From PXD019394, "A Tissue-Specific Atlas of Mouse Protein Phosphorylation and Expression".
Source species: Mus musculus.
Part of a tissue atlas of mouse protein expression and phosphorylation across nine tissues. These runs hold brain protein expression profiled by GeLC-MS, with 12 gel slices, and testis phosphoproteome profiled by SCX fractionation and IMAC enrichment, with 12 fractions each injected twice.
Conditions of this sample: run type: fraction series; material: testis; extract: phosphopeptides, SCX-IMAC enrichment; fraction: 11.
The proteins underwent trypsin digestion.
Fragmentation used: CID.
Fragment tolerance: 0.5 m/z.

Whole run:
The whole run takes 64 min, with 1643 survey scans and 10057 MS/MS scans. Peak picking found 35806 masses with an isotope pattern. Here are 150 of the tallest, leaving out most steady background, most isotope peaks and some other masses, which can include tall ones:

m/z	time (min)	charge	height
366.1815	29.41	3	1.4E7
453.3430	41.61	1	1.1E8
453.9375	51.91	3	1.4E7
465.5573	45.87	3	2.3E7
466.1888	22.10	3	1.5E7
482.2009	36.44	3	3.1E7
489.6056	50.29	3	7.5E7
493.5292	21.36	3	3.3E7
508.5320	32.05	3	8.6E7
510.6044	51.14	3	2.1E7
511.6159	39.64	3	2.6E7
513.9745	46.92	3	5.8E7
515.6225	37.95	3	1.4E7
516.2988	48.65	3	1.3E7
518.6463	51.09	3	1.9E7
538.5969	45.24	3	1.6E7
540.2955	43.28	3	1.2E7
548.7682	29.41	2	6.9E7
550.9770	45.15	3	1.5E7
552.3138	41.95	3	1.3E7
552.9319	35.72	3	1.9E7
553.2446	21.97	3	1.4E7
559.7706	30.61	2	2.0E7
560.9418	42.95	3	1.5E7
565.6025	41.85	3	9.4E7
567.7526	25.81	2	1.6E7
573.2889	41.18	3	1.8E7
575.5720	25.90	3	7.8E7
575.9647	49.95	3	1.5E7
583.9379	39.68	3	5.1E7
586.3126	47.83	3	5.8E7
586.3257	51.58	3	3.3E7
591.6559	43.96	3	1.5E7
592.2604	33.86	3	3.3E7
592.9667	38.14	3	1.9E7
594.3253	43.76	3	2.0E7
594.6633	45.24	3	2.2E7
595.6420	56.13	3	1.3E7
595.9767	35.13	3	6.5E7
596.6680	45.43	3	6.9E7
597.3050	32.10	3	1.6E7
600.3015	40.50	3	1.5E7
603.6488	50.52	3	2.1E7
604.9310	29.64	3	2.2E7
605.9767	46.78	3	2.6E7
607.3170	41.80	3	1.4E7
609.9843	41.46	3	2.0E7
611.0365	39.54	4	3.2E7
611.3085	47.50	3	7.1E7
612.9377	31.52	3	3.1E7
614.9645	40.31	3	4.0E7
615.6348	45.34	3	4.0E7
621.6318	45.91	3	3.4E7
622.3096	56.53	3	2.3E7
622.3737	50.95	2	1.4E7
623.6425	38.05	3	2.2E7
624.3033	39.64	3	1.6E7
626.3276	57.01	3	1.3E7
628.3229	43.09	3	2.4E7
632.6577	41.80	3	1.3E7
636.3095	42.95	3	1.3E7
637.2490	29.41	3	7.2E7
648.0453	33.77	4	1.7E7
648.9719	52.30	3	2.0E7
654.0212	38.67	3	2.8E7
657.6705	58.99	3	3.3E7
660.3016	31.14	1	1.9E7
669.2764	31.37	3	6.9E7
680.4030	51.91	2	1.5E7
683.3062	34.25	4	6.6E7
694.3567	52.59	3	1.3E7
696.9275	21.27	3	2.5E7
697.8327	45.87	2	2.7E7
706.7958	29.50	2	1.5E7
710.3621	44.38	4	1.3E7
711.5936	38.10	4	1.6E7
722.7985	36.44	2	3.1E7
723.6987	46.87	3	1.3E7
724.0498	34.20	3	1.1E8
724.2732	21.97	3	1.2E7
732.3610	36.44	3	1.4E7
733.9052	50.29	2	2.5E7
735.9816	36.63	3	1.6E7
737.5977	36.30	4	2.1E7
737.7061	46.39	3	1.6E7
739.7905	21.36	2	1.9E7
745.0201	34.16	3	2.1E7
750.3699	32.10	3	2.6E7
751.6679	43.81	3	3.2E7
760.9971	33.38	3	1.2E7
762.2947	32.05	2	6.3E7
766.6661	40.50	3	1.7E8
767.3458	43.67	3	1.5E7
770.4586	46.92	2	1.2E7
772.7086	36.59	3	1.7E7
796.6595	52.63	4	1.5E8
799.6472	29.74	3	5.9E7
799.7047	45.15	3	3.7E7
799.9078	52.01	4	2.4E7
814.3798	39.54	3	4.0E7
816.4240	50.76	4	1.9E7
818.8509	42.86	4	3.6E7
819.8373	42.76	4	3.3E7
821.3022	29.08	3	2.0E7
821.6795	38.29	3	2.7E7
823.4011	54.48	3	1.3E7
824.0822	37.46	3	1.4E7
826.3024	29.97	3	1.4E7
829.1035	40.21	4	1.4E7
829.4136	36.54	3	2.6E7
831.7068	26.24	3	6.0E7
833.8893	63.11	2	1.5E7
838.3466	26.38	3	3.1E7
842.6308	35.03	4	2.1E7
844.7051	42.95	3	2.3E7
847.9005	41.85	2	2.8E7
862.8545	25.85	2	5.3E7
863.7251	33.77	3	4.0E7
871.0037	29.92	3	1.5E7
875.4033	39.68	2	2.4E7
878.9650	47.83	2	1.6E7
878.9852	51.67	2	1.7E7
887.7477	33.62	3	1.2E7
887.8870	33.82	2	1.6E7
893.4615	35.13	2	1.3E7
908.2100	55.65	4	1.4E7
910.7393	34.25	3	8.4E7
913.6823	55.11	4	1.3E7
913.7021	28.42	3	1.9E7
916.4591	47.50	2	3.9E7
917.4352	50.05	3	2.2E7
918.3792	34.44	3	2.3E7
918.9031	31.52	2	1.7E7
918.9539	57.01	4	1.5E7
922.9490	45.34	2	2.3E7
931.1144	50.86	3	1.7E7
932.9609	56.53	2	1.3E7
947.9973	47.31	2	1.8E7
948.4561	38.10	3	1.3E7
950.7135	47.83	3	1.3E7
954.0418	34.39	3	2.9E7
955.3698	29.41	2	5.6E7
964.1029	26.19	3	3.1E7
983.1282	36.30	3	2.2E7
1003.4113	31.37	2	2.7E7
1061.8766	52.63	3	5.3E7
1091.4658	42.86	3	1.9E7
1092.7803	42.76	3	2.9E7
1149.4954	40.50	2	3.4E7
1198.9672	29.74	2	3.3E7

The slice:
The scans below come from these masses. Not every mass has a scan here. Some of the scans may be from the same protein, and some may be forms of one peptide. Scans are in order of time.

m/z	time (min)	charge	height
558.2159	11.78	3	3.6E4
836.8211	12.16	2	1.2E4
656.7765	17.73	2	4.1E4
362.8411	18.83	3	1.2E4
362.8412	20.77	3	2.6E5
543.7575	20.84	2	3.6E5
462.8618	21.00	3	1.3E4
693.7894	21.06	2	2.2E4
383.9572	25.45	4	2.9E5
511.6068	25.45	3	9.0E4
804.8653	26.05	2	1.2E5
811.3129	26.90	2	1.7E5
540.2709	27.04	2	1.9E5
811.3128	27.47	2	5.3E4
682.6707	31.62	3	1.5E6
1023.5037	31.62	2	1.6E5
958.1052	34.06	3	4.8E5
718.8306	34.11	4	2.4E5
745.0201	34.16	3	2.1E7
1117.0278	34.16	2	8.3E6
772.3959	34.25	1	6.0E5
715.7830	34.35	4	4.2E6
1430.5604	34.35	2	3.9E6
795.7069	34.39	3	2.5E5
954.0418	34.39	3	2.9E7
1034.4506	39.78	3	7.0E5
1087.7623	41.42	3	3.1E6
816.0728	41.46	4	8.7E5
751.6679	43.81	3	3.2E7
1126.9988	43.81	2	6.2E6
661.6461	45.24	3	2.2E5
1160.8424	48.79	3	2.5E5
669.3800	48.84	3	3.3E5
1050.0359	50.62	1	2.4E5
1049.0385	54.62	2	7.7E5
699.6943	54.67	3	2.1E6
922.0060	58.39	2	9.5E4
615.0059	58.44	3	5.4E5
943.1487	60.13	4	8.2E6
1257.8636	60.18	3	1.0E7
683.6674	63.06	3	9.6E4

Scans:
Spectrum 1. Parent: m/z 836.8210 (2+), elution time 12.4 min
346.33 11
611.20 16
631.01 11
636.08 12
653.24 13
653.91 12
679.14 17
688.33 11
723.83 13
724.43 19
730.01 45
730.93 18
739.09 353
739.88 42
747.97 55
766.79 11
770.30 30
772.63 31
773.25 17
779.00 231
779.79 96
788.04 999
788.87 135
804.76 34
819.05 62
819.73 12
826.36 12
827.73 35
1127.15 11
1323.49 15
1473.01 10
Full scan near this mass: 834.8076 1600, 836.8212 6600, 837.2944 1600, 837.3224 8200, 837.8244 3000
Candidates:
* KS[+79.9663]LSDSES[+79.9663]DDSKSK [very low]
* KS[+79.9663]LSDS[+79.9663]ESDDSKSK [very low]
* KS[+79.9663]LSDSESDDSKS[+79.9663]K [very low]
* KSLS[+79.9663]DS[+79.9663]ESDDSKSK [very low]
The site of the modification is ambiguous.
Fragment ions, taking the likeliest candidate: 788.04 is precursor-H3PO4++ | 827.73 is precursor-H2O++ | 772.63 is y13++

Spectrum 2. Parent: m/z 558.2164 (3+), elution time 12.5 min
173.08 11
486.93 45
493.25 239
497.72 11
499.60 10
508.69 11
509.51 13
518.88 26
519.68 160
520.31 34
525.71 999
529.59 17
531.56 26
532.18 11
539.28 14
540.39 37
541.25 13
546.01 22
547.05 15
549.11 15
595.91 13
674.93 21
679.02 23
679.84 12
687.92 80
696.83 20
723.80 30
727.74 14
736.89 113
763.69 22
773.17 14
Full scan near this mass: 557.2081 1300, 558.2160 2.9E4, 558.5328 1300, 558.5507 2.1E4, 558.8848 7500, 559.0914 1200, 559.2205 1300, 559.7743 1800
Candidates:
* KS[+79.9663]LSDSESDDSKS[+79.9663]K [very low]
* KSLS[+79.9663]DSESDDS[+79.9663]KSK [very low]
* KSLS[+79.9663]DSES[+79.9663]DDSKSK [very low]
* KS[+79.9663]LSDSESDDS[+79.9663]KSK [very low]
The site of the modification is ambiguous.
Fragment ions, taking the likeliest candidate: 525.71 is precursor-H3PO4+++ | 540.39 is y10-H3PO4++ | 723.80 is y13-H3PO4++ | 531.56 is y9++

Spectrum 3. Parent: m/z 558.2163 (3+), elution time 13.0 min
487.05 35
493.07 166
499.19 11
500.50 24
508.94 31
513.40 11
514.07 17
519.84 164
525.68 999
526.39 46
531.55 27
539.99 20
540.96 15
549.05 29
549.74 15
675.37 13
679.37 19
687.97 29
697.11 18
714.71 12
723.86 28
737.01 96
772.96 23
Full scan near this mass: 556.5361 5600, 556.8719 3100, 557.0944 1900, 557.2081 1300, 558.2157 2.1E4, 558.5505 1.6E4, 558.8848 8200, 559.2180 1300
Candidates:
* KS[+79.9663]LSDS[+79.9663]ESDDSKSK [very low]
* KS[+79.9663]LSDSES[+79.9663]DDSKSK [very low]
* KSLS[+79.9663]DS[+79.9663]ESDDSKSK [very low]
* KSLS[+79.9663]DSES[+79.9663]DDSKSK [very low]
The site of the modification is ambiguous.
Fragment ions, taking the likeliest candidate: 525.68 is precursor-H3PO4+++ | 723.86 is y13-H3PO4++ | 772.96 is y13++

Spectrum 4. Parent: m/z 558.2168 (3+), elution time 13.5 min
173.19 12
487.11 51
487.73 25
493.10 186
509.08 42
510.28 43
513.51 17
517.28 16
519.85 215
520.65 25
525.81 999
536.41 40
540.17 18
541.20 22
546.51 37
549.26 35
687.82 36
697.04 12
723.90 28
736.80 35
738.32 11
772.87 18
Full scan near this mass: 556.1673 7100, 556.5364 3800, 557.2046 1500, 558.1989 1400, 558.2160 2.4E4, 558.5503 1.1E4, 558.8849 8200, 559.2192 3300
Candidates:
* KS[+79.9663]LSDSESDDSKS[+79.9663]K [very low]
* KS[+79.9663]LSDSESDDS[+79.9663]KSK [very low]
* KSLS[+79.9663]DSESDDSKS[+79.9663]K [very low]
* KSLS[+79.9663]DSESDDS[+79.9663]KSK [very low]
The site of the modification is ambiguous.
Fragment ions, taking the likeliest candidate: 525.81 is precursor-H3PO4+++ | 546.51 is y5-H3PO4+ | 723.90 is y13-H3PO4++

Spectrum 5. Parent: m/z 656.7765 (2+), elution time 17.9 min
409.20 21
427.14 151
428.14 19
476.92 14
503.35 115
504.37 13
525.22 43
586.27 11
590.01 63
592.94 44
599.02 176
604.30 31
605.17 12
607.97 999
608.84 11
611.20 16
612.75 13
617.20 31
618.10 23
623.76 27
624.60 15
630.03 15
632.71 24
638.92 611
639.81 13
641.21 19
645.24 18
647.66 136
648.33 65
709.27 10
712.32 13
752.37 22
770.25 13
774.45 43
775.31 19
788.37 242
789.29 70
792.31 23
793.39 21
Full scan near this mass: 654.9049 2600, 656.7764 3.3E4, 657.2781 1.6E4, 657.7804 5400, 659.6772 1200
Candidates:
* GGRSS[+79.9663]PSTPAC[+57.0215]R [moderate]
* GGRS[+79.9663]SPSTPAC[+57.0215]R [very low]
The site of the modification is ambiguous.
Fragment ions, taking the likeliest candidate: 607.97 is precursor-H3PO4++ | 788.37 is y7+ | 427.14 is b5-H3PO4+ | 647.66 is precursor-H2O++ | 503.35 is y4+ | 789.29 is y7+ isotope | 525.22 is b5+ | 792.31 is b8-H2O+ | 428.14 is b5-H3PO4+ isotope | 504.37 is y4+ isotope | 712.32 is b8-H3PO4+

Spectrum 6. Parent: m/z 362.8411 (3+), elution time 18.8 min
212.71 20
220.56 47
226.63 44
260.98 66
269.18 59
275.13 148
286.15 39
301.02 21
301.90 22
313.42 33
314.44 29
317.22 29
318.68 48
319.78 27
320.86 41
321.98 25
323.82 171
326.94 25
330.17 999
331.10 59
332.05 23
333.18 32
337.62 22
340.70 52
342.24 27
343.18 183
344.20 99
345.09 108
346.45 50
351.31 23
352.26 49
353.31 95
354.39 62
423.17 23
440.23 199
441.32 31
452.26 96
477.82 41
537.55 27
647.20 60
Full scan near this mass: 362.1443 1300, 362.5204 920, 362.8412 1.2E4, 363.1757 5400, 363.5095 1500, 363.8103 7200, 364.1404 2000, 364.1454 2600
Candidates:
* RES[+79.9663]PPPPAR [very high]
Fragment ions: 330.17 is precursor-H3PO4+++ | 440.23 is y4+ | 343.18 is y3+ | 323.82 is b6-H3PO4++ | 275.13 is b5-H3PO4++ | 452.26 is b4-H3PO4+ | 647.20 is b5+ | 226.63 is b4-H3PO4++ | 286.15 is b2+ | 441.32 is y4+ isotope

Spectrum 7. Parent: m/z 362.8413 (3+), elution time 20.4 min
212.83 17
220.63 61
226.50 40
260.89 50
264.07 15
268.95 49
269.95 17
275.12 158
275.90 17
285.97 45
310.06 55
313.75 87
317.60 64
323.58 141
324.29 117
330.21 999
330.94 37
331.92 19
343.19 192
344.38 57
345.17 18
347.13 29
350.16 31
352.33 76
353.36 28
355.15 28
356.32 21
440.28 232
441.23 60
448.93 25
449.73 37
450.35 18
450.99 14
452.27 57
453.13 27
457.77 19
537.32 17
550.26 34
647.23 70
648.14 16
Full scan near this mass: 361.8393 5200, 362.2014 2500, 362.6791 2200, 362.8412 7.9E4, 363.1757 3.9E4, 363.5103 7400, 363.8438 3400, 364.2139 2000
The same precursor as scan 6, but 2 min later. Shared peaks include scan 6's b5+, y3+ and y4+.
Candidates:
* RES[+79.9663]PPPPAR [very high]
Fragment ions: 330.21 is precursor-H3PO4+++ | 440.28 is y4+ | 343.19 is y3+ | 275.12 is b5-H3PO4++ | 323.58 is b6-H3PO4++ | 324.29 is b5++ | 352.33 is y7-H3PO4++ | 647.23 is b5+ | 317.60 is y6++ | 220.63 is y4++ | 441.23 is y4+ isotope | 452.27 is b4-H3PO4+ | 226.50 is b4-H3PO4++ | 550.26 is b4+ | 355.15 is b3-H3PO4+ | 537.32 is y5+ | 648.14 is b5+ isotope

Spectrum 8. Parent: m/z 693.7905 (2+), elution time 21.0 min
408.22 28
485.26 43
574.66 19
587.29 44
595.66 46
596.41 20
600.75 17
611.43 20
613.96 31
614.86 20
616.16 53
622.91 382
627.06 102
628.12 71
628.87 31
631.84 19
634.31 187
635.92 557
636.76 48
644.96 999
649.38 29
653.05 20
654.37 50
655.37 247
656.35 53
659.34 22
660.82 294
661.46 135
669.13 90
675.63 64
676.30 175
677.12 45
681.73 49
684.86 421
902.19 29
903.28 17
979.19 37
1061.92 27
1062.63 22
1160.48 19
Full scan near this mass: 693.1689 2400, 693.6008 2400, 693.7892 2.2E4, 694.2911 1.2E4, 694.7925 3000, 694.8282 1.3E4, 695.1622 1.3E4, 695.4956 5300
Candidates:
* NVRDTS[+79.9663]PETC[+57.0215]K [high]
* NVRDT[+79.9663]SPETC[+57.0215]K [very low]
The site of the modification is ambiguous.
Fragment ions, taking the likeliest candidate: 644.96 is precursor-H3PO4++ | 684.86 is precursor-H2O++ | 655.37 is b6-H3PO4+ | 634.31 is y5+ | 656.35 is b6-H3PO4+ isotope | 616.16 is y5-H2O+ | 587.29 is y9++ | 485.26 is b4+ | 408.22 is y3+ | 1062.63 is b9-H2O+

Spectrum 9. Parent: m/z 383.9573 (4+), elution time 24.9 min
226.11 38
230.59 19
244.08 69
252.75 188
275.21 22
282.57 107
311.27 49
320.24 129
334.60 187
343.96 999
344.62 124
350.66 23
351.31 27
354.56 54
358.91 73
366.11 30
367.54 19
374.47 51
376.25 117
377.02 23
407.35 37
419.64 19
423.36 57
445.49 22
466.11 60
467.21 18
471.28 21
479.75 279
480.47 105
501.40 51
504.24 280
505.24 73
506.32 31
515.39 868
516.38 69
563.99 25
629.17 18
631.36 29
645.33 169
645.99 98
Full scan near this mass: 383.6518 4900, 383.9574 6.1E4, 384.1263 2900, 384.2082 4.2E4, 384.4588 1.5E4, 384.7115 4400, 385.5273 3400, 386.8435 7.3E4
Candidates:
* HHRREELAPYPK [very high]
Fragment ions: 343.96 is b8+++ | 515.39 is b8++ | 504.24 is y4+ | 479.75 is b7++ | 252.75 is y4++ | 645.33 is b10++ | 320.24 is b7+++ | 344.62 is y6++ | 376.25 is b9+++ | 282.57 is b6+++ | 505.24 is y4+ isotope | 244.08 is y2+ | 423.36 is b6++ | 226.11 is y2-H2O+ | 407.35 is y3+ | 563.99 is b9++ | 275.21 is b2+

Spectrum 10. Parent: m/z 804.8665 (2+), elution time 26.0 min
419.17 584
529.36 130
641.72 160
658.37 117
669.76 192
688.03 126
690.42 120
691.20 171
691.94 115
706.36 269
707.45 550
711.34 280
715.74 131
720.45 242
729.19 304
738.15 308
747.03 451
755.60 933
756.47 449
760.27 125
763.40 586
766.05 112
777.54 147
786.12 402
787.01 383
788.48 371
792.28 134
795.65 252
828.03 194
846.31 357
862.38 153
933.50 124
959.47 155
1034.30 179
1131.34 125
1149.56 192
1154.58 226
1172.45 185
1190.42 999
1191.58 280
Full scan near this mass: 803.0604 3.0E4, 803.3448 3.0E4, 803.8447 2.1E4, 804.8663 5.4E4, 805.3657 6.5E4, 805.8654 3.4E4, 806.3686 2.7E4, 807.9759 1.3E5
Candidates:
* TETQDTAVDKTPSTD [very high]
Fragment ions: 1190.42 is b11+ | 763.40 is y7+ | 419.17 is y4+ | 747.03 is b7+ | 846.31 is b8+ | 729.19 is b7-H2O+ | 1191.58 is b11+ isotope | 795.65 is precursor-H2O++ | 1149.56 is y11+ | 1172.45 is b11-H2O+ | 1034.30 is y10+ | 862.38 is y8+ | 688.03 is b13++ | 933.50 is y9+ | 658.37 is b6-H2O+

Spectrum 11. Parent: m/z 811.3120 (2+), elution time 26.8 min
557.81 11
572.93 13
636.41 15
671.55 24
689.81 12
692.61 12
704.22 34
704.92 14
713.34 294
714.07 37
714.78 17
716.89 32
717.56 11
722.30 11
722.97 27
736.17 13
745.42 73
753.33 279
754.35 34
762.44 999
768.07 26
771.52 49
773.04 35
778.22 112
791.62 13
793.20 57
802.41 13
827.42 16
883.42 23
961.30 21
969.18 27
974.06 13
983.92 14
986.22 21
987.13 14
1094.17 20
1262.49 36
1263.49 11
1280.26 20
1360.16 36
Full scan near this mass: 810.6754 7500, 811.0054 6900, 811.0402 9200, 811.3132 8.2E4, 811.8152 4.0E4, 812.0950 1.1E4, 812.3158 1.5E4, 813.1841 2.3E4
Candidates:
* SRS[+79.9663]ASS[+79.9663]LHVC[+57.0215]DSR [very low]
* SRSAS[+79.9663]S[+79.9663]LHVC[+57.0215]DSR [very low]
* SRS[+79.9663]AS[+79.9663]SLHVC[+57.0215]DSR [very low]
* S[+79.9663]RSASS[+79.9663]LHVC[+57.0215]DSR [very low]
The site of the modification is ambiguous.
Fragment ions, taking the likeliest candidate: 762.44 is precursor-H3PO4++ | 1262.49 is b11-H3PO4+ | 773.04 is y6+ | 969.18 is b8-NH3+ | 986.22 is b8+ | 1280.26 is y11-H3PO4+ | 1263.49 is b11-H3PO4+ isotope

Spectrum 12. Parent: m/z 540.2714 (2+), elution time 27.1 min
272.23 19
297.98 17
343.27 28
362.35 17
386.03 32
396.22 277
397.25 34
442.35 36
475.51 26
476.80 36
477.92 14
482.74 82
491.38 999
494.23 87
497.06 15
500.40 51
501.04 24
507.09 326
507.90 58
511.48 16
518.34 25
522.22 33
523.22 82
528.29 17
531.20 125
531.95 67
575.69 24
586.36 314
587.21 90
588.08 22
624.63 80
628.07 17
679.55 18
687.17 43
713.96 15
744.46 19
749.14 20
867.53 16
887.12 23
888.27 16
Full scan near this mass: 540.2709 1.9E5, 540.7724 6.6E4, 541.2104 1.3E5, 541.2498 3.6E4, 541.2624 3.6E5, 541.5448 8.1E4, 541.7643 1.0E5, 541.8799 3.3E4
Candidates:
* GRVT[+79.9663]PNLSR [moderate]
Fragment ions: 491.38 is precursor-H3PO4++ | 586.36 is y5+ | 396.22 is b4-H3PO4+ | 531.20 is precursor-H2O++ | 587.21 is y5+ isotope | 494.23 is b4+ | 687.17 is b6-H2O+ | 397.25 is b4-H3PO4+ isotope

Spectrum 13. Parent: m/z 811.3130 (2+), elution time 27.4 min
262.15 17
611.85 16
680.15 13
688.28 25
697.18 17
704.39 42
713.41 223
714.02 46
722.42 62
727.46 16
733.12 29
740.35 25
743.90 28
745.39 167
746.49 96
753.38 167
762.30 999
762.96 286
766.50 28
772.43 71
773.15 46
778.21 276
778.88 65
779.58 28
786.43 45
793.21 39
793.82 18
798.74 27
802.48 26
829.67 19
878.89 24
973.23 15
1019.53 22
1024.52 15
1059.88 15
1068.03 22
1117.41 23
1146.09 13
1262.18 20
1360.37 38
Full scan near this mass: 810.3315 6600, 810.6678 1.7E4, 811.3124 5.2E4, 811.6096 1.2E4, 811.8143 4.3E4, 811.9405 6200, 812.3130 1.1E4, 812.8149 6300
Candidates:
* S[+79.9663]RSAS[+79.9663]SLHVC[+57.0215]DSR [very low]
* S[+79.9663]RS[+79.9663]ASSLHVC[+57.0215]DSR [very low]
* SRS[+79.9663]AS[+79.9663]SLHVC[+57.0215]DSR [very low]
* S[+79.9663]RSASS[+79.9663]LHVC[+57.0215]DSR [very low]
The site of the modification is ambiguous.
Fragment ions, taking the likeliest candidate: 762.30 is precursor-H3PO4++ | 773.15 is y6+ | 1360.37 is b11+ | 802.48 is precursor-H2O++ | 262.15 is y2+

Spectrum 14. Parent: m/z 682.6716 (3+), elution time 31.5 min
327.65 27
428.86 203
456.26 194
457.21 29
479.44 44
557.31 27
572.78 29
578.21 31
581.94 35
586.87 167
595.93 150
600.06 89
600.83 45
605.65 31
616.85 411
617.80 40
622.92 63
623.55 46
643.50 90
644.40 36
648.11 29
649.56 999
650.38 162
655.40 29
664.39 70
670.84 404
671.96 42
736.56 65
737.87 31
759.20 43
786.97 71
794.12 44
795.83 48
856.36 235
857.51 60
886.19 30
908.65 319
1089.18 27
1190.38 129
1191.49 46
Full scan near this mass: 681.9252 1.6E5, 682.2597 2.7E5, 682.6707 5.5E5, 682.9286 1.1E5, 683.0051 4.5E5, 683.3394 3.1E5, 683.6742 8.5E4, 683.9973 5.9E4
Candidates:
* TETQDTAVDKTPSTDPALR [very high]
Fragment ions: 908.65 is y17++ | 856.36 is y8+ | 428.86 is y8++ | 456.26 is y4+ | 586.87 is b11-H2O++ | 595.93 is b11++ | 1190.38 is b11+ | 736.56 is y14++ | 857.51 is y8+ isotope | 795.83 is b15++ | 1191.49 is b11+ isotope | 479.44 is y9++ | 794.12 is y15++ | 759.20 is y7+ | 457.21 is y4+ isotope

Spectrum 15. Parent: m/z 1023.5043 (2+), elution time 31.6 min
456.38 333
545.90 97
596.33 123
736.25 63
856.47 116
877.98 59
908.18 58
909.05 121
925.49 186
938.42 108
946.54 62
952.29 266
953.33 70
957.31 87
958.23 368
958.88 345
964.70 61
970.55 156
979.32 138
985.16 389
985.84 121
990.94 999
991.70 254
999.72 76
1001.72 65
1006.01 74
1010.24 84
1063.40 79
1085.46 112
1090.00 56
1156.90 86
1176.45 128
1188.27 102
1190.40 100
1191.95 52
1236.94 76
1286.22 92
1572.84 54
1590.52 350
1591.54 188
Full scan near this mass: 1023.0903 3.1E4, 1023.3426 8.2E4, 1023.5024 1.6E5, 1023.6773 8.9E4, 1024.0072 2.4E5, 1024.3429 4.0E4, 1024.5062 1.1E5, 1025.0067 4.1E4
The same neutral mass as scan 14, at another charge and at about the same time. Shared peaks include scan 14's b11+, y4+, y8+, y14++ and y17++.
Candidates:
* TETQDTAVDKTPSTDPALR [high]
Fragment ions: 1590.52 is b15+ | 456.38 is y4+ | 1591.54 is b15+ isotope | 856.47 is y8+ | 1085.46 is y10+ | 1190.40 is b11+ | 957.31 is y9+ | 736.25 is y14++ | 908.18 is y17++

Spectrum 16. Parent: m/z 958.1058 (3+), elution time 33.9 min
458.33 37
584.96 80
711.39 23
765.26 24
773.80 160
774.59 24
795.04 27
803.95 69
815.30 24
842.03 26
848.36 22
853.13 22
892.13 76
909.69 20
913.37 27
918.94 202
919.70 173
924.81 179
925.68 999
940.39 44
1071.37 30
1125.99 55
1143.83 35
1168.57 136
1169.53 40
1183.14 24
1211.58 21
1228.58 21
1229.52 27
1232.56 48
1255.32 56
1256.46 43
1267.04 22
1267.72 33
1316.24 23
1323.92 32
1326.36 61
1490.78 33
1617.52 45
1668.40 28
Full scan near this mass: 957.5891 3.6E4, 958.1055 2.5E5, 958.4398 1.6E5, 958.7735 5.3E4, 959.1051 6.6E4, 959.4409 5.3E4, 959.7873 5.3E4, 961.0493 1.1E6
Candidates:
* KLS[+79.9663]VDNNTSATDYKSPPAENSDSPVR [high]
Fragment ions: 925.68 is precursor-H3PO4+++ | 773.80 is y14++ | 1168.57 is y11+ | 803.95 is b15-H3PO4++ | 1326.36 is b12+ | 1255.32 is y12+ | 1232.56 is y23++ | 1617.52 is b14+ | 1256.46 is y12+ isotope | 1169.53 is y11+ isotope | 1071.37 is y10+ | 1183.14 is y22++ | 1316.24 is y24++ | 1267.04 is y24-H3PO4++ | 1228.58 is b12-H3PO4+ | 1211.58 is b11+

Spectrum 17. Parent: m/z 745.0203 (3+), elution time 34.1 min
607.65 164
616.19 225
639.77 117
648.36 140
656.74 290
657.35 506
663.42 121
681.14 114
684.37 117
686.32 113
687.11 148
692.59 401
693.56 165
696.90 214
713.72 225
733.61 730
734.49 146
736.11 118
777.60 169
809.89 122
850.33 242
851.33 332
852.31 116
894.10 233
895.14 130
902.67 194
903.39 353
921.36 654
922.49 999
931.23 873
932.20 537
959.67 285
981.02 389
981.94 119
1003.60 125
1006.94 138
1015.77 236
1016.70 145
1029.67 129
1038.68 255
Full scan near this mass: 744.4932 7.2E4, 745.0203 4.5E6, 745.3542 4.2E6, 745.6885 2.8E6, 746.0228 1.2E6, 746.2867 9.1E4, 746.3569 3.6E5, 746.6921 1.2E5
Candidates:
* SADVGGEEPKDQVATSESELGK [high]
Fragment ions: 931.23 is y18++ | 921.36 is y9+ | 692.59 is b14++ or y20+++ | 851.33 is b17++ | 656.74 is b13++ | 850.33 is y8+ | 616.19 is b7+ | 902.67 is y17++

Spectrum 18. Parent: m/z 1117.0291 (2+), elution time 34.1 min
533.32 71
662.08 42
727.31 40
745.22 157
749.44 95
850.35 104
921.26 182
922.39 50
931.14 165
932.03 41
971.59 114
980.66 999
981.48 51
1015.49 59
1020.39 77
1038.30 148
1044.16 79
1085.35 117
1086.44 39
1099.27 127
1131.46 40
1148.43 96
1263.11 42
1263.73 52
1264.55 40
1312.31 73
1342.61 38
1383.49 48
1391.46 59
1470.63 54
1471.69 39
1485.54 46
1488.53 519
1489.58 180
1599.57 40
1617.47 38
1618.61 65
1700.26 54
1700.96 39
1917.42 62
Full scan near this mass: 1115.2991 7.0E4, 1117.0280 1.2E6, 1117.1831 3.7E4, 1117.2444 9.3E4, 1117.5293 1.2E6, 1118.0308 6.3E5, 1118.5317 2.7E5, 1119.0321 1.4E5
Same neutral mass as scan 17, in a different charge state and at about the same time. Recurring here: that scan's y8+, y9+ and y18++.
Candidates:
* SADVGGEEPKDQVATSESELGK [very high]
Fragment ions: 980.66 is y19++ | 1488.53 is y14+ | 921.26 is y9+ | 1489.58 is y14+ isotope | 931.14 is y18++ | 745.22 is b8+ | 1038.30 is y20++ | 1085.35 is b11+ | 971.59 is y19-H2O++ | 850.35 is y8+ | 1148.43 is y11+ | 749.44 is y7+ | 1020.39 is y10+ | 1312.31 is b13+ | 533.32 is y5+ | 1391.46 is y13+ | 1015.49 is b20++ | 1470.63 is y14-H2O+ | 1263.73 is y12+ | 922.39 is y9+ isotope | 1383.49 is b14+ | 662.08 is y6+ | 1131.46 is y11-NH3+ | 727.31 is b8-H2O+ | 1264.55 is y12+ isotope | 1599.57 is y15-H2O+ | 1086.44 is b11+ isotope

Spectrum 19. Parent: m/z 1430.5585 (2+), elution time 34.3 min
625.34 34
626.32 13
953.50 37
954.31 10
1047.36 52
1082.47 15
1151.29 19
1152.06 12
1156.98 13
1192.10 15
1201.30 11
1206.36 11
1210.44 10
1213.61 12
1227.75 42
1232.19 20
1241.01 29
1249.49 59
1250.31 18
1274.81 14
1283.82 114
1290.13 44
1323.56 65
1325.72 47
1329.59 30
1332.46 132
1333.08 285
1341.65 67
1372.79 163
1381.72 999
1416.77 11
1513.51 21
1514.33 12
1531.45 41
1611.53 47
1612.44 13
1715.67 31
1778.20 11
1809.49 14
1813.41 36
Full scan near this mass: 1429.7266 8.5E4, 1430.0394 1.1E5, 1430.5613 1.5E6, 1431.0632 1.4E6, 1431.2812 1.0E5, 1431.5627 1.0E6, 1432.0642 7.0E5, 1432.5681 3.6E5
Candidates:
* LPAPAKPEQDS[+79.9663]DS[+79.9663]DS[+79.9663]EGAAEGPAGAPR [high]
Fragment ions: 1381.72 is precursor-H3PO4++ | 1249.49 is y13+ | 1047.36 is b10+ | 1611.53 is b14+ | 1290.13 is y24++ | 1531.45 is y15+ | 953.50 is y11+ | 1813.41 is y17+ | 625.34 is y7+ | 1715.67 is y17-H3PO4+ | 1329.59 is b12+ | 1241.01 is y24-H3PO4++ | 1250.31 is y13+ isotope | 1082.47 is y12+ | 1809.49 is b16-H3PO4+ | 626.32 is y7+ isotope | 1612.44 is b14+ isotope | 954.31 is y11+ isotope

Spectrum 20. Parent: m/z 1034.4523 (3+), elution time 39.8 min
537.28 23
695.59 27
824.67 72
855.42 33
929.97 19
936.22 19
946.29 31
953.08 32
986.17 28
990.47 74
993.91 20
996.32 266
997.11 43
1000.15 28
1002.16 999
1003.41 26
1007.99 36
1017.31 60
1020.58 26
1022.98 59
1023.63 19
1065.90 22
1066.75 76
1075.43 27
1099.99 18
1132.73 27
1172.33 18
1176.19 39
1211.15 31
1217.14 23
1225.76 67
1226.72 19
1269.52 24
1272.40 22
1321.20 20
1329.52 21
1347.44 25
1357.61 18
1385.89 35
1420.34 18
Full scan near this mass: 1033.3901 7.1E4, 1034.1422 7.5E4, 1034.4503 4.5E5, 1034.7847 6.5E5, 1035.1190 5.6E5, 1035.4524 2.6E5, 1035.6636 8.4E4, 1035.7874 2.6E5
Candidates:
* NVRS[+79.9663]DVSDQEEDEESERC[+57.0215]PVSINLSK [high]
* NVRSDVS[+79.9663]DQEEDEESERC[+57.0215]PVSINLSK [very low]
The site of the modification is ambiguous.
Fragment ions, taking the likeliest candidate: 1002.16 is precursor-H3PO4+++ | 996.32 is y25+++ | 824.67 is y14++ | 1225.76 is y21++ | 1176.19 is y20++ | 1385.89 is b24-H3PO4++ | 855.42 is b8-H3PO4+ | 1132.73 is y19++ | 537.28 is b4+ | 1272.40 is b22-H3PO4++ | 1329.52 is b23-H3PO4++ | 1321.20 is b22++

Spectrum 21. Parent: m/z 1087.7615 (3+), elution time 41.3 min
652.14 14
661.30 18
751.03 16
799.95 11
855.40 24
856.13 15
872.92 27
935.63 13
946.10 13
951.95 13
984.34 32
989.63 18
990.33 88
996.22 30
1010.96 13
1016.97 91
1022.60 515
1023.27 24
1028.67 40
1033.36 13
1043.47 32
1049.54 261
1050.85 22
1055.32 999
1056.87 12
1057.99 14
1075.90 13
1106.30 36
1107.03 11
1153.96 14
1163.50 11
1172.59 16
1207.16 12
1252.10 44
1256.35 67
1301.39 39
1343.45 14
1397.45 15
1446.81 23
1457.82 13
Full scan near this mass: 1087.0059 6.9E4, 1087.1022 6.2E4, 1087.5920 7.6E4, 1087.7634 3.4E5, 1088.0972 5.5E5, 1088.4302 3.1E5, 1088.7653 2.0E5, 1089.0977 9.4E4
Candidates:
* NVRS[+79.9663]DVS[+79.9663]DQEEDEES[+79.9663]ERC[+57.0215]PVSINLSK [moderate]
* NVRS[+79.9663]DVS[+79.9663]DQEEDEESERC[+57.0215]PVS[+79.9663]INLSK [very low]
* NVRS[+79.9663]DVS[+79.9663]DQEEDEESERC[+57.0215]PVSINLS[+79.9663]K [very low]
The site of the modification is ambiguous.
Fragment ions, taking the likeliest candidate: 1055.32 is precursor-H3PO4+++ | 1016.97 is y24+++ | 1252.10 is b20-H3PO4++ | 1301.39 is b20++ | 984.34 is y24-H3PO4+++ | 996.22 is b16-H3PO4++ | 872.92 is y15-H3PO4++ | 855.40 is y14-H2O++ | 1446.81 is y23++ | 1050.85 is y17++

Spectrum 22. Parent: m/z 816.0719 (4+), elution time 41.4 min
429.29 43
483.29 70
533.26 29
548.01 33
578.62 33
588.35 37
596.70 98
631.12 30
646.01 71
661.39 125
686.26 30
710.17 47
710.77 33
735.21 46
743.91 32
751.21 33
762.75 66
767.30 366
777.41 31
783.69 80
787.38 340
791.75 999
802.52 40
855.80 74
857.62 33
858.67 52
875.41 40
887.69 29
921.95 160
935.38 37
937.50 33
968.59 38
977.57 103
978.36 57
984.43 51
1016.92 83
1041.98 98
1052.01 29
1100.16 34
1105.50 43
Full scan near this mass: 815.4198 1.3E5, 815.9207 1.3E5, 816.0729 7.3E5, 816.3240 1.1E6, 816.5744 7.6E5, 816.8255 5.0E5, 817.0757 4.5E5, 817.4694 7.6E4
Candidates:
* NVRS[+79.9663]DVS[+79.9663]DQEEDEES[+79.9663]ERC[+57.0215]PVSINLSK [moderate]
* NVRS[+79.9663]DVS[+79.9663]DQEEDEESERC[+57.0215]PVSINLS[+79.9663]K [very low]
* NVRS[+79.9663]DVS[+79.9663]DQEEDEESERC[+57.0215]PVS[+79.9663]INLSK [very low]
The site of the modification is ambiguous.
Fragment ions, taking the likeliest candidate: 791.75 is precursor-H3PO4++++ | 921.95 is y15++ | 661.39 is y6+ | 977.57 is y16-H2O++ or b24-H3PO4+++ | 596.70 is b10-H3PO4++ | 1041.98 is y17-H2O++ | 1016.92 is y24+++ | 783.69 is b13-H3PO4++ | 935.38 is b8-H3PO4+ | 937.50 is y16-H3PO4++ | 857.62 is y8+

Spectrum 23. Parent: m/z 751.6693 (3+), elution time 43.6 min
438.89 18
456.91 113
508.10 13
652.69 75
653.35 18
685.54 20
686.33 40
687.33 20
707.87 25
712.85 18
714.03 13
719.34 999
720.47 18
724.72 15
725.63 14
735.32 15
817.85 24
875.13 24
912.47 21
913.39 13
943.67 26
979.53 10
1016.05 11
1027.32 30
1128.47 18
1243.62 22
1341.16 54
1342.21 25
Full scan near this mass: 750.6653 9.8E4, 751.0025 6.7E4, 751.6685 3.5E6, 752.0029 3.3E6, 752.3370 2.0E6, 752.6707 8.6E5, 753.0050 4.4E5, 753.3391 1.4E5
Candidates:
* S[+79.9663]ISHDSVFC[+57.0215]LDPEPEKGAGK [low]
* SIS[+79.9663]HDSVFC[+57.0215]LDPEPEKGAGK [very low]
The site of the modification is ambiguous.
Fragment ions, taking the likeliest candidate: 719.34 is precursor-H3PO4+++ | 456.91 is y9++ | 686.33 is y7+ | 1027.32 is y10+ | 943.67 is y17++ | 875.13 is y16++ | 817.85 is y15++ | 1243.62 is b11-H3PO4+ | 687.33 is y7+ isotope | 1128.47 is b10-H3PO4+

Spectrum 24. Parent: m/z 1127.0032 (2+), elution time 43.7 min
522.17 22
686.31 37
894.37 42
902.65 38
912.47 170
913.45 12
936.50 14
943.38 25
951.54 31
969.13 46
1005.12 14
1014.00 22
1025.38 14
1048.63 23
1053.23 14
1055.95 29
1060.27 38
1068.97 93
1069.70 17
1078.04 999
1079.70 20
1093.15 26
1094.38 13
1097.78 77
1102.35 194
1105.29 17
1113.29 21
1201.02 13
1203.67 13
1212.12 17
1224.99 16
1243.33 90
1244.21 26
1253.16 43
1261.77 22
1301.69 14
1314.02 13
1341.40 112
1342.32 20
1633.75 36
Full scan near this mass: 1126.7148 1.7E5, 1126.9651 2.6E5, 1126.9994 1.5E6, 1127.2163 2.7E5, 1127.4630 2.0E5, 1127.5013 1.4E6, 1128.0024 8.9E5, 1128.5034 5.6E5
Candidates:
* S[+79.9663]ISHDSVFC[+57.0215]LDPEPEKGAGK [low]
* SIS[+79.9663]HDSVFC[+57.0215]LDPEPEKGAGK [very low]
The site of the modification is ambiguous.
Fragment ions, taking the likeliest candidate: 1078.04 is precursor-H3PO4++ | 912.47 is y9+ | 1341.40 is b11+ | 1243.33 is b11-H3PO4+ | 894.37 is y9-H2O+ | 686.31 is y7+ | 1633.75 is y15+ | 1244.21 is b11-H3PO4+ isotope | 943.38 is y17++ | 522.17 is b5-H3PO4+ | 1113.29 is b9+ | 1342.32 is b11+ isotope | 913.45 is y9+ isotope

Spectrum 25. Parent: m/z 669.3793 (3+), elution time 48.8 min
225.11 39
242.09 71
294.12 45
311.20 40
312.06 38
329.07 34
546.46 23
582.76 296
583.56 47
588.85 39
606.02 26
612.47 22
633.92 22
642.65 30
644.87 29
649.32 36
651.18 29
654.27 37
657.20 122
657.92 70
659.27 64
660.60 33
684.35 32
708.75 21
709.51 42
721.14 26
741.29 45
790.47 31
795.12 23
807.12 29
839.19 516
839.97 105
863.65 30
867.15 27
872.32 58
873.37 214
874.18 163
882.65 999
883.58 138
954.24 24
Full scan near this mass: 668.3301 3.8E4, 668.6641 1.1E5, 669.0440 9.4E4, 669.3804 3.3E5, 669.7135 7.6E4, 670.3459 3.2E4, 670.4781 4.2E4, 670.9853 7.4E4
Candidates:
* LQSPVLPVDSANVPVKWR selected as M+1 [high]
Fragment ions: 882.65 is y16++ | 839.19 is y15++ | 582.76 is y16-H2O+++ | 873.37 is y16-H2O++ | 242.09 is b2+ | 709.51 is b14++ | 311.20 is b3-H2O+ | 225.11 is b2-NH3+ | 329.07 is b3+ | 684.35 is y12++ | 790.47 is y14++

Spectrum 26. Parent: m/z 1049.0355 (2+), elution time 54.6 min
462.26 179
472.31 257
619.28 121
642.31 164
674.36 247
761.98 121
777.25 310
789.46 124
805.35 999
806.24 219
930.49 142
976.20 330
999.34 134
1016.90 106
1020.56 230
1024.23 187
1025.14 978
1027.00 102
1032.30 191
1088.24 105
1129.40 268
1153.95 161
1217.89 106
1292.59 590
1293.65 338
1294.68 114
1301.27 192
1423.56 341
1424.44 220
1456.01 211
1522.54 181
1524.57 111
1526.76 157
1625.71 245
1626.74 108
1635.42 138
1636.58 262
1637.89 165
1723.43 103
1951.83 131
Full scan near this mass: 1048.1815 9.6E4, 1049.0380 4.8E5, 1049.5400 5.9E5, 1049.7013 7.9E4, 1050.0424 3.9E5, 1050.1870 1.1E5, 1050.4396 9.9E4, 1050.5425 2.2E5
Candidates:
* VRTDVAYPAGFMDVISIDK [very high]
Fragment ions: 805.35 is b7+ | 1292.59 is y12+ | 1423.56 is b13+ | 1293.65 is y12+ isotope | 976.20 is b18++ | 472.31 is b4+ | 674.36 is y6+ | 1625.71 is y15+ | 1424.44 is b13+ isotope | 806.24 is b7+ isotope | 462.26 is y4+ | 642.31 is b6+ | 1526.76 is y14+ | 999.34 is y18++ | 789.46 is y7+ | 761.98 is b14++ | 1626.74 is y15+ isotope

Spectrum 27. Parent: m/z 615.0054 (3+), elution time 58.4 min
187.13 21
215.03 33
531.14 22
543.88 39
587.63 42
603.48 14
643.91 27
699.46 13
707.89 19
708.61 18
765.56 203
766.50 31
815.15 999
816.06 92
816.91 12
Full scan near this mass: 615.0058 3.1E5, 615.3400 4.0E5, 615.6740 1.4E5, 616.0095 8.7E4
Candidates:
* TLVDQILSQTANDLRR [high]
Fragment ions: 815.15 is y14++ | 765.56 is y13++ | 587.63 is y10++ | 543.88 is y14+++ | 215.03 is b2+ | 643.91 is y11++ | 531.14 is y9++ | 187.13 is a2+

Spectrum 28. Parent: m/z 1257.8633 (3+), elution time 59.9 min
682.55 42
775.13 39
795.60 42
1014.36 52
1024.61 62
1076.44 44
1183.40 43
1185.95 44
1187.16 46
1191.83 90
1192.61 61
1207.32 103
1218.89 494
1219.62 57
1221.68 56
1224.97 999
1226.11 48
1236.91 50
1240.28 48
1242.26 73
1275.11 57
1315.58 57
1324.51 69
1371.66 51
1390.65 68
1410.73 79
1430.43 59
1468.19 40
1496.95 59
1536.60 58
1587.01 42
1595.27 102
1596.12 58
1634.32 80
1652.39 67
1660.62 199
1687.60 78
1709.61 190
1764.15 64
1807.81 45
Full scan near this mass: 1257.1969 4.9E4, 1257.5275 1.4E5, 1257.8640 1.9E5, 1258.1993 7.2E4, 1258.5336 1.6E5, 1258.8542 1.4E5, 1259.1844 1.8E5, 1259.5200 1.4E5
Candidates:
* NHTPMVINS[+79.9663]DT[+79.9663]DEEEEEEEEEVSAALTLAHLK selected as M+2 [very low]
* NHTPMVINS[+79.9663]DTDEEEEEEEEEVS[+79.9663]AALTLAHLK selected as M+2 [very low]
* NHT[+79.9663]PMVINS[+79.9663]DTDEEEEEEEEEVSAALTLAHLK selected as M+2 [very low]
* NHTPMVINSDT[+79.9663]DEEEEEEEEEVS[+79.9663]AALTLAHLK selected as M+2 [very low]
The site of the modification is ambiguous.
Fragment ions, taking the likeliest candidate: 1224.97 is precursor-H3PO4+++ | 1660.62 is y28++ or y29-H3PO4++ | 1709.61 is y29++ | 1595.27 is b27++ or y27++ | 1191.83 is y21-H2O++ | 1242.26 is y22-H3PO4++ | 1324.51 is b22-H3PO4++ | 1024.61 is y10+ | 1496.95 is y26-H3PO4++ | 1275.11 is b21-H3PO4++ | 1185.95 is b19-H2O++ | 795.60 is y7+ | 682.55 is y6+

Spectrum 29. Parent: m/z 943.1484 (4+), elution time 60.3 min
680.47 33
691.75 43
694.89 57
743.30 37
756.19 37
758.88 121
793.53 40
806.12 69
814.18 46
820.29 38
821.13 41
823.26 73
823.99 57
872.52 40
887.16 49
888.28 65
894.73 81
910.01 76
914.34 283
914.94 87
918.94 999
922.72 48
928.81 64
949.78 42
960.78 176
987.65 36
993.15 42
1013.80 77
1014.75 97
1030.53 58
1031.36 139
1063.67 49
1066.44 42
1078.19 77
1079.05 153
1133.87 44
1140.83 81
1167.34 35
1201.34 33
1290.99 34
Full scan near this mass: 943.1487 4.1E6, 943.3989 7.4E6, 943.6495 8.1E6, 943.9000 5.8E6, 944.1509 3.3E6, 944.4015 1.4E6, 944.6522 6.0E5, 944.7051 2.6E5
Candidates:
* NHTPMVINS[+79.9663]DT[+79.9663]DEEEEEEEEEVSAALTLAHLK [very low]
* NHT[+79.9663]PMVINS[+79.9663]DTDEEEEEEEEEVSAALTLAHLK [very low]
* NHT[+79.9663]PMVINSDT[+79.9663]DEEEEEEEEEVSAALTLAHLK [very low]
The site of the modification is ambiguous.
Fragment ions, taking the likeliest candidate: 918.94 is precursor-H3PO4++++ | 960.78 is y25-H3PO4+++ | 758.88 is b13-H3PO4++ | 823.26 is b14-H3PO4++ | 793.53 is b7+ | 680.47 is b6+

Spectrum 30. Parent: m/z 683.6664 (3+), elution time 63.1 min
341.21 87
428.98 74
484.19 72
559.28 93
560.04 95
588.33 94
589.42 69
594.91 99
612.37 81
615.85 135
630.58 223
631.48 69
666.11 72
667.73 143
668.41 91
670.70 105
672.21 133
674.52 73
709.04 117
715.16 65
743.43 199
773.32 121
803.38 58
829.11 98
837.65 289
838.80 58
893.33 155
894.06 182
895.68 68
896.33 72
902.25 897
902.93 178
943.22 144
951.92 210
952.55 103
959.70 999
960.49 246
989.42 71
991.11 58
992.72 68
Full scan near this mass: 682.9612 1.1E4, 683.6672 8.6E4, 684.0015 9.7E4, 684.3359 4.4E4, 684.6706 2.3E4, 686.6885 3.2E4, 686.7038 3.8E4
Candidates:
* MDEQEDLAKDMLEQLLK [very high]
Fragment ions: 959.70 is y16++ | 902.25 is y15++ | 837.65 is y14++ | 630.58 is y5+ | 951.92 is b16++ | 743.43 is y6+ | 773.32 is y13++ | 709.04 is y12++ | 594.91 is y10++ | 588.33 is b10++ | 559.28 is y9++ | 612.37 is y5-H2O+ | 989.42 is y8+ | 631.48 is y5+ isotope | 895.68 is b15++

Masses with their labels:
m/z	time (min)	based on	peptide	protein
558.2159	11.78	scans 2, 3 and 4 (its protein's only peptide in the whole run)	KS[+79.9663]LSDSESDDSKS[+79.9663]K (only a guess)	Cbx3, if the peptide is right (rests on one peptide)
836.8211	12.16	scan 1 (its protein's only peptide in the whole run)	KS[+79.9663]LSDSES[+79.9663]DDSKSK (only a guess)	Cbx3, if the peptide is right (rests on one peptide)
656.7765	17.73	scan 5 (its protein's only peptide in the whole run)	GGRSS[+79.9663]PSTPAC[+57.0215]R (site uncertain)	Chaf1a (rests on one peptide)
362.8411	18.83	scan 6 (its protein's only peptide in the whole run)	RES[+79.9663]PPPPAR	Pak4 (rests on one peptide)
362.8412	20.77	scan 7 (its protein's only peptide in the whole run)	RES[+79.9663]PPPPAR	Pak4 (rests on one peptide)
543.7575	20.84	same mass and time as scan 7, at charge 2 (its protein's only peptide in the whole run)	RES[+79.9663]PPPPAR	Pak4 (rests on one peptide)
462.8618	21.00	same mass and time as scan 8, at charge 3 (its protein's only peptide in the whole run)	NVRDTS[+79.9663]PETC[+57.0215]K (site uncertain)	Dhx57 (rests on one peptide)
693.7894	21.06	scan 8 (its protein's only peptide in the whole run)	NVRDTS[+79.9663]PETC[+57.0215]K (site uncertain)	Dhx57 (rests on one peptide)
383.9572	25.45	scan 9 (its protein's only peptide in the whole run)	HHRREELAPYPK	Pqbp1 (rests on one peptide)
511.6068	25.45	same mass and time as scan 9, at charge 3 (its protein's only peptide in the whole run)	HHRREELAPYPK	Pqbp1 (rests on one peptide)
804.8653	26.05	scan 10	TETQDTAVDKTPSTD	Kiaa1210
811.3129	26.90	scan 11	SRS[+79.9663]ASS[+79.9663]LHVC[+57.0215]DSR (site uncertain)	Srsf11
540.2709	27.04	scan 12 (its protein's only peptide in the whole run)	GRVT[+79.9663]PNLSR (uncertain)	Gramd1a, if the peptide is right (rests on one peptide)
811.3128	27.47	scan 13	S[+79.9663]RSAS[+79.9663]SLHVC[+57.0215]DSR (only a guess)	Srsf11, if the peptide is right
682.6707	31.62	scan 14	TETQDTAVDKTPSTDPALR	Kiaa1210
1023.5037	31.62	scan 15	TETQDTAVDKTPSTDPALR	Kiaa1210
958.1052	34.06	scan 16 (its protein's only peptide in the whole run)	KLS[+79.9663]VDNNTSATDYKSPPAENSDSPVR	Svil (rests on one peptide)
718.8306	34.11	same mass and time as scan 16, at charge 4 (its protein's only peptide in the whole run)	KLS[+79.9663]VDNNTSATDYKSPPAENSDSPVR	Svil (rests on one peptide)
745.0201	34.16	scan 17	SADVGGEEPKDQVATSESELGK	Nasp
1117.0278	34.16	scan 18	SADVGGEEPKDQVATSESELGK	Nasp
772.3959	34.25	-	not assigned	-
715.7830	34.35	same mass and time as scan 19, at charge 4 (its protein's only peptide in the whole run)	LPAPAKPEQDS[+79.9663]DS[+79.9663]DS[+79.9663]EGAAEGPAGAPR	Nfatc2ip (rests on one peptide)
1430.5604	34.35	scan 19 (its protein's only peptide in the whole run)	LPAPAKPEQDS[+79.9663]DS[+79.9663]DS[+79.9663]EGAAEGPAGAPR	Nfatc2ip (rests on one peptide)
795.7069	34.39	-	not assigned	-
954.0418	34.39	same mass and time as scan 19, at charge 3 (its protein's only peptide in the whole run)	LPAPAKPEQDS[+79.9663]DS[+79.9663]DS[+79.9663]EGAAEGPAGAPR	Nfatc2ip (rests on one peptide)
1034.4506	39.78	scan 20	NVRS[+79.9663]DVSDQEEDEESERC[+57.0215]PVSINLSK (site uncertain)	Pcm1
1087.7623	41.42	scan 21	NVRS[+79.9663]DVS[+79.9663]DQEEDEES[+79.9663]ERC[+57.0215]PVSINLSK (uncertain)	Pcm1, if the peptide is right
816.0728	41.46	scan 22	NVRS[+79.9663]DVS[+79.9663]DQEEDEES[+79.9663]ERC[+57.0215]PVSINLSK (site uncertain)	Pcm1
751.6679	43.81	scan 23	S[+79.9663]ISHDSVFC[+57.0215]LDPEPEKGAGK (site uncertain)	Kiaa1210
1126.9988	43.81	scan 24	S[+79.9663]ISHDSVFC[+57.0215]LDPEPEKGAGK (site uncertain)	Kiaa1210
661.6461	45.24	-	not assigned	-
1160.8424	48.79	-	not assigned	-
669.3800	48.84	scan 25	LQSPVLPVDSANVPVKWR selected as M+1	Kiaa1210
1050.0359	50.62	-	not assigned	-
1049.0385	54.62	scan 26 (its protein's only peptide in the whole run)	VRTDVAYPAGFMDVISIDK	Rps4l (rests on one peptide)
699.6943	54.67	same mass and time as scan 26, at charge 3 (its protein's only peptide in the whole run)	VRTDVAYPAGFMDVISIDK	Rps4l (rests on one peptide)
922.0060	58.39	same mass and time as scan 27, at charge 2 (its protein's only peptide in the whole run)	TLVDQILSQTANDLRR	Tekt1 (rests on one peptide)
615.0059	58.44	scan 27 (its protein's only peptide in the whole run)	TLVDQILSQTANDLRR	Tekt1 (rests on one peptide)
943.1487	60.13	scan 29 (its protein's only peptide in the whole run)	NHTPMVINS[+79.9663]DT[+79.9663]DEEEEEEEEEVSAALTLAHLK (site uncertain)	a variant or close relative of Mdc1 (rests on one peptide)
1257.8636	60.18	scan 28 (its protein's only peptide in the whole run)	NHTPMVINS[+79.9663]DT[+79.9663]DEEEEEEEEEVSAALTLAHLK selected as M+2 (only a guess)	a variant or close relative of Mdc1, if the peptide is right (rests on one peptide)
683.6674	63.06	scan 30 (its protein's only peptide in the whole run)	MDEQEDLAKDMLEQLLK	Daam2 (rests on one peptide)

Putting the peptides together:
- Scans 10, 14, 15, 23, 24 and 25: 4 peptides of Acrosomal protein KIAA1210 (Kiaa1210, E9Q0C6). These scans cover residues 76-95, 261-279 and 1374-1391 of its 1637 residues.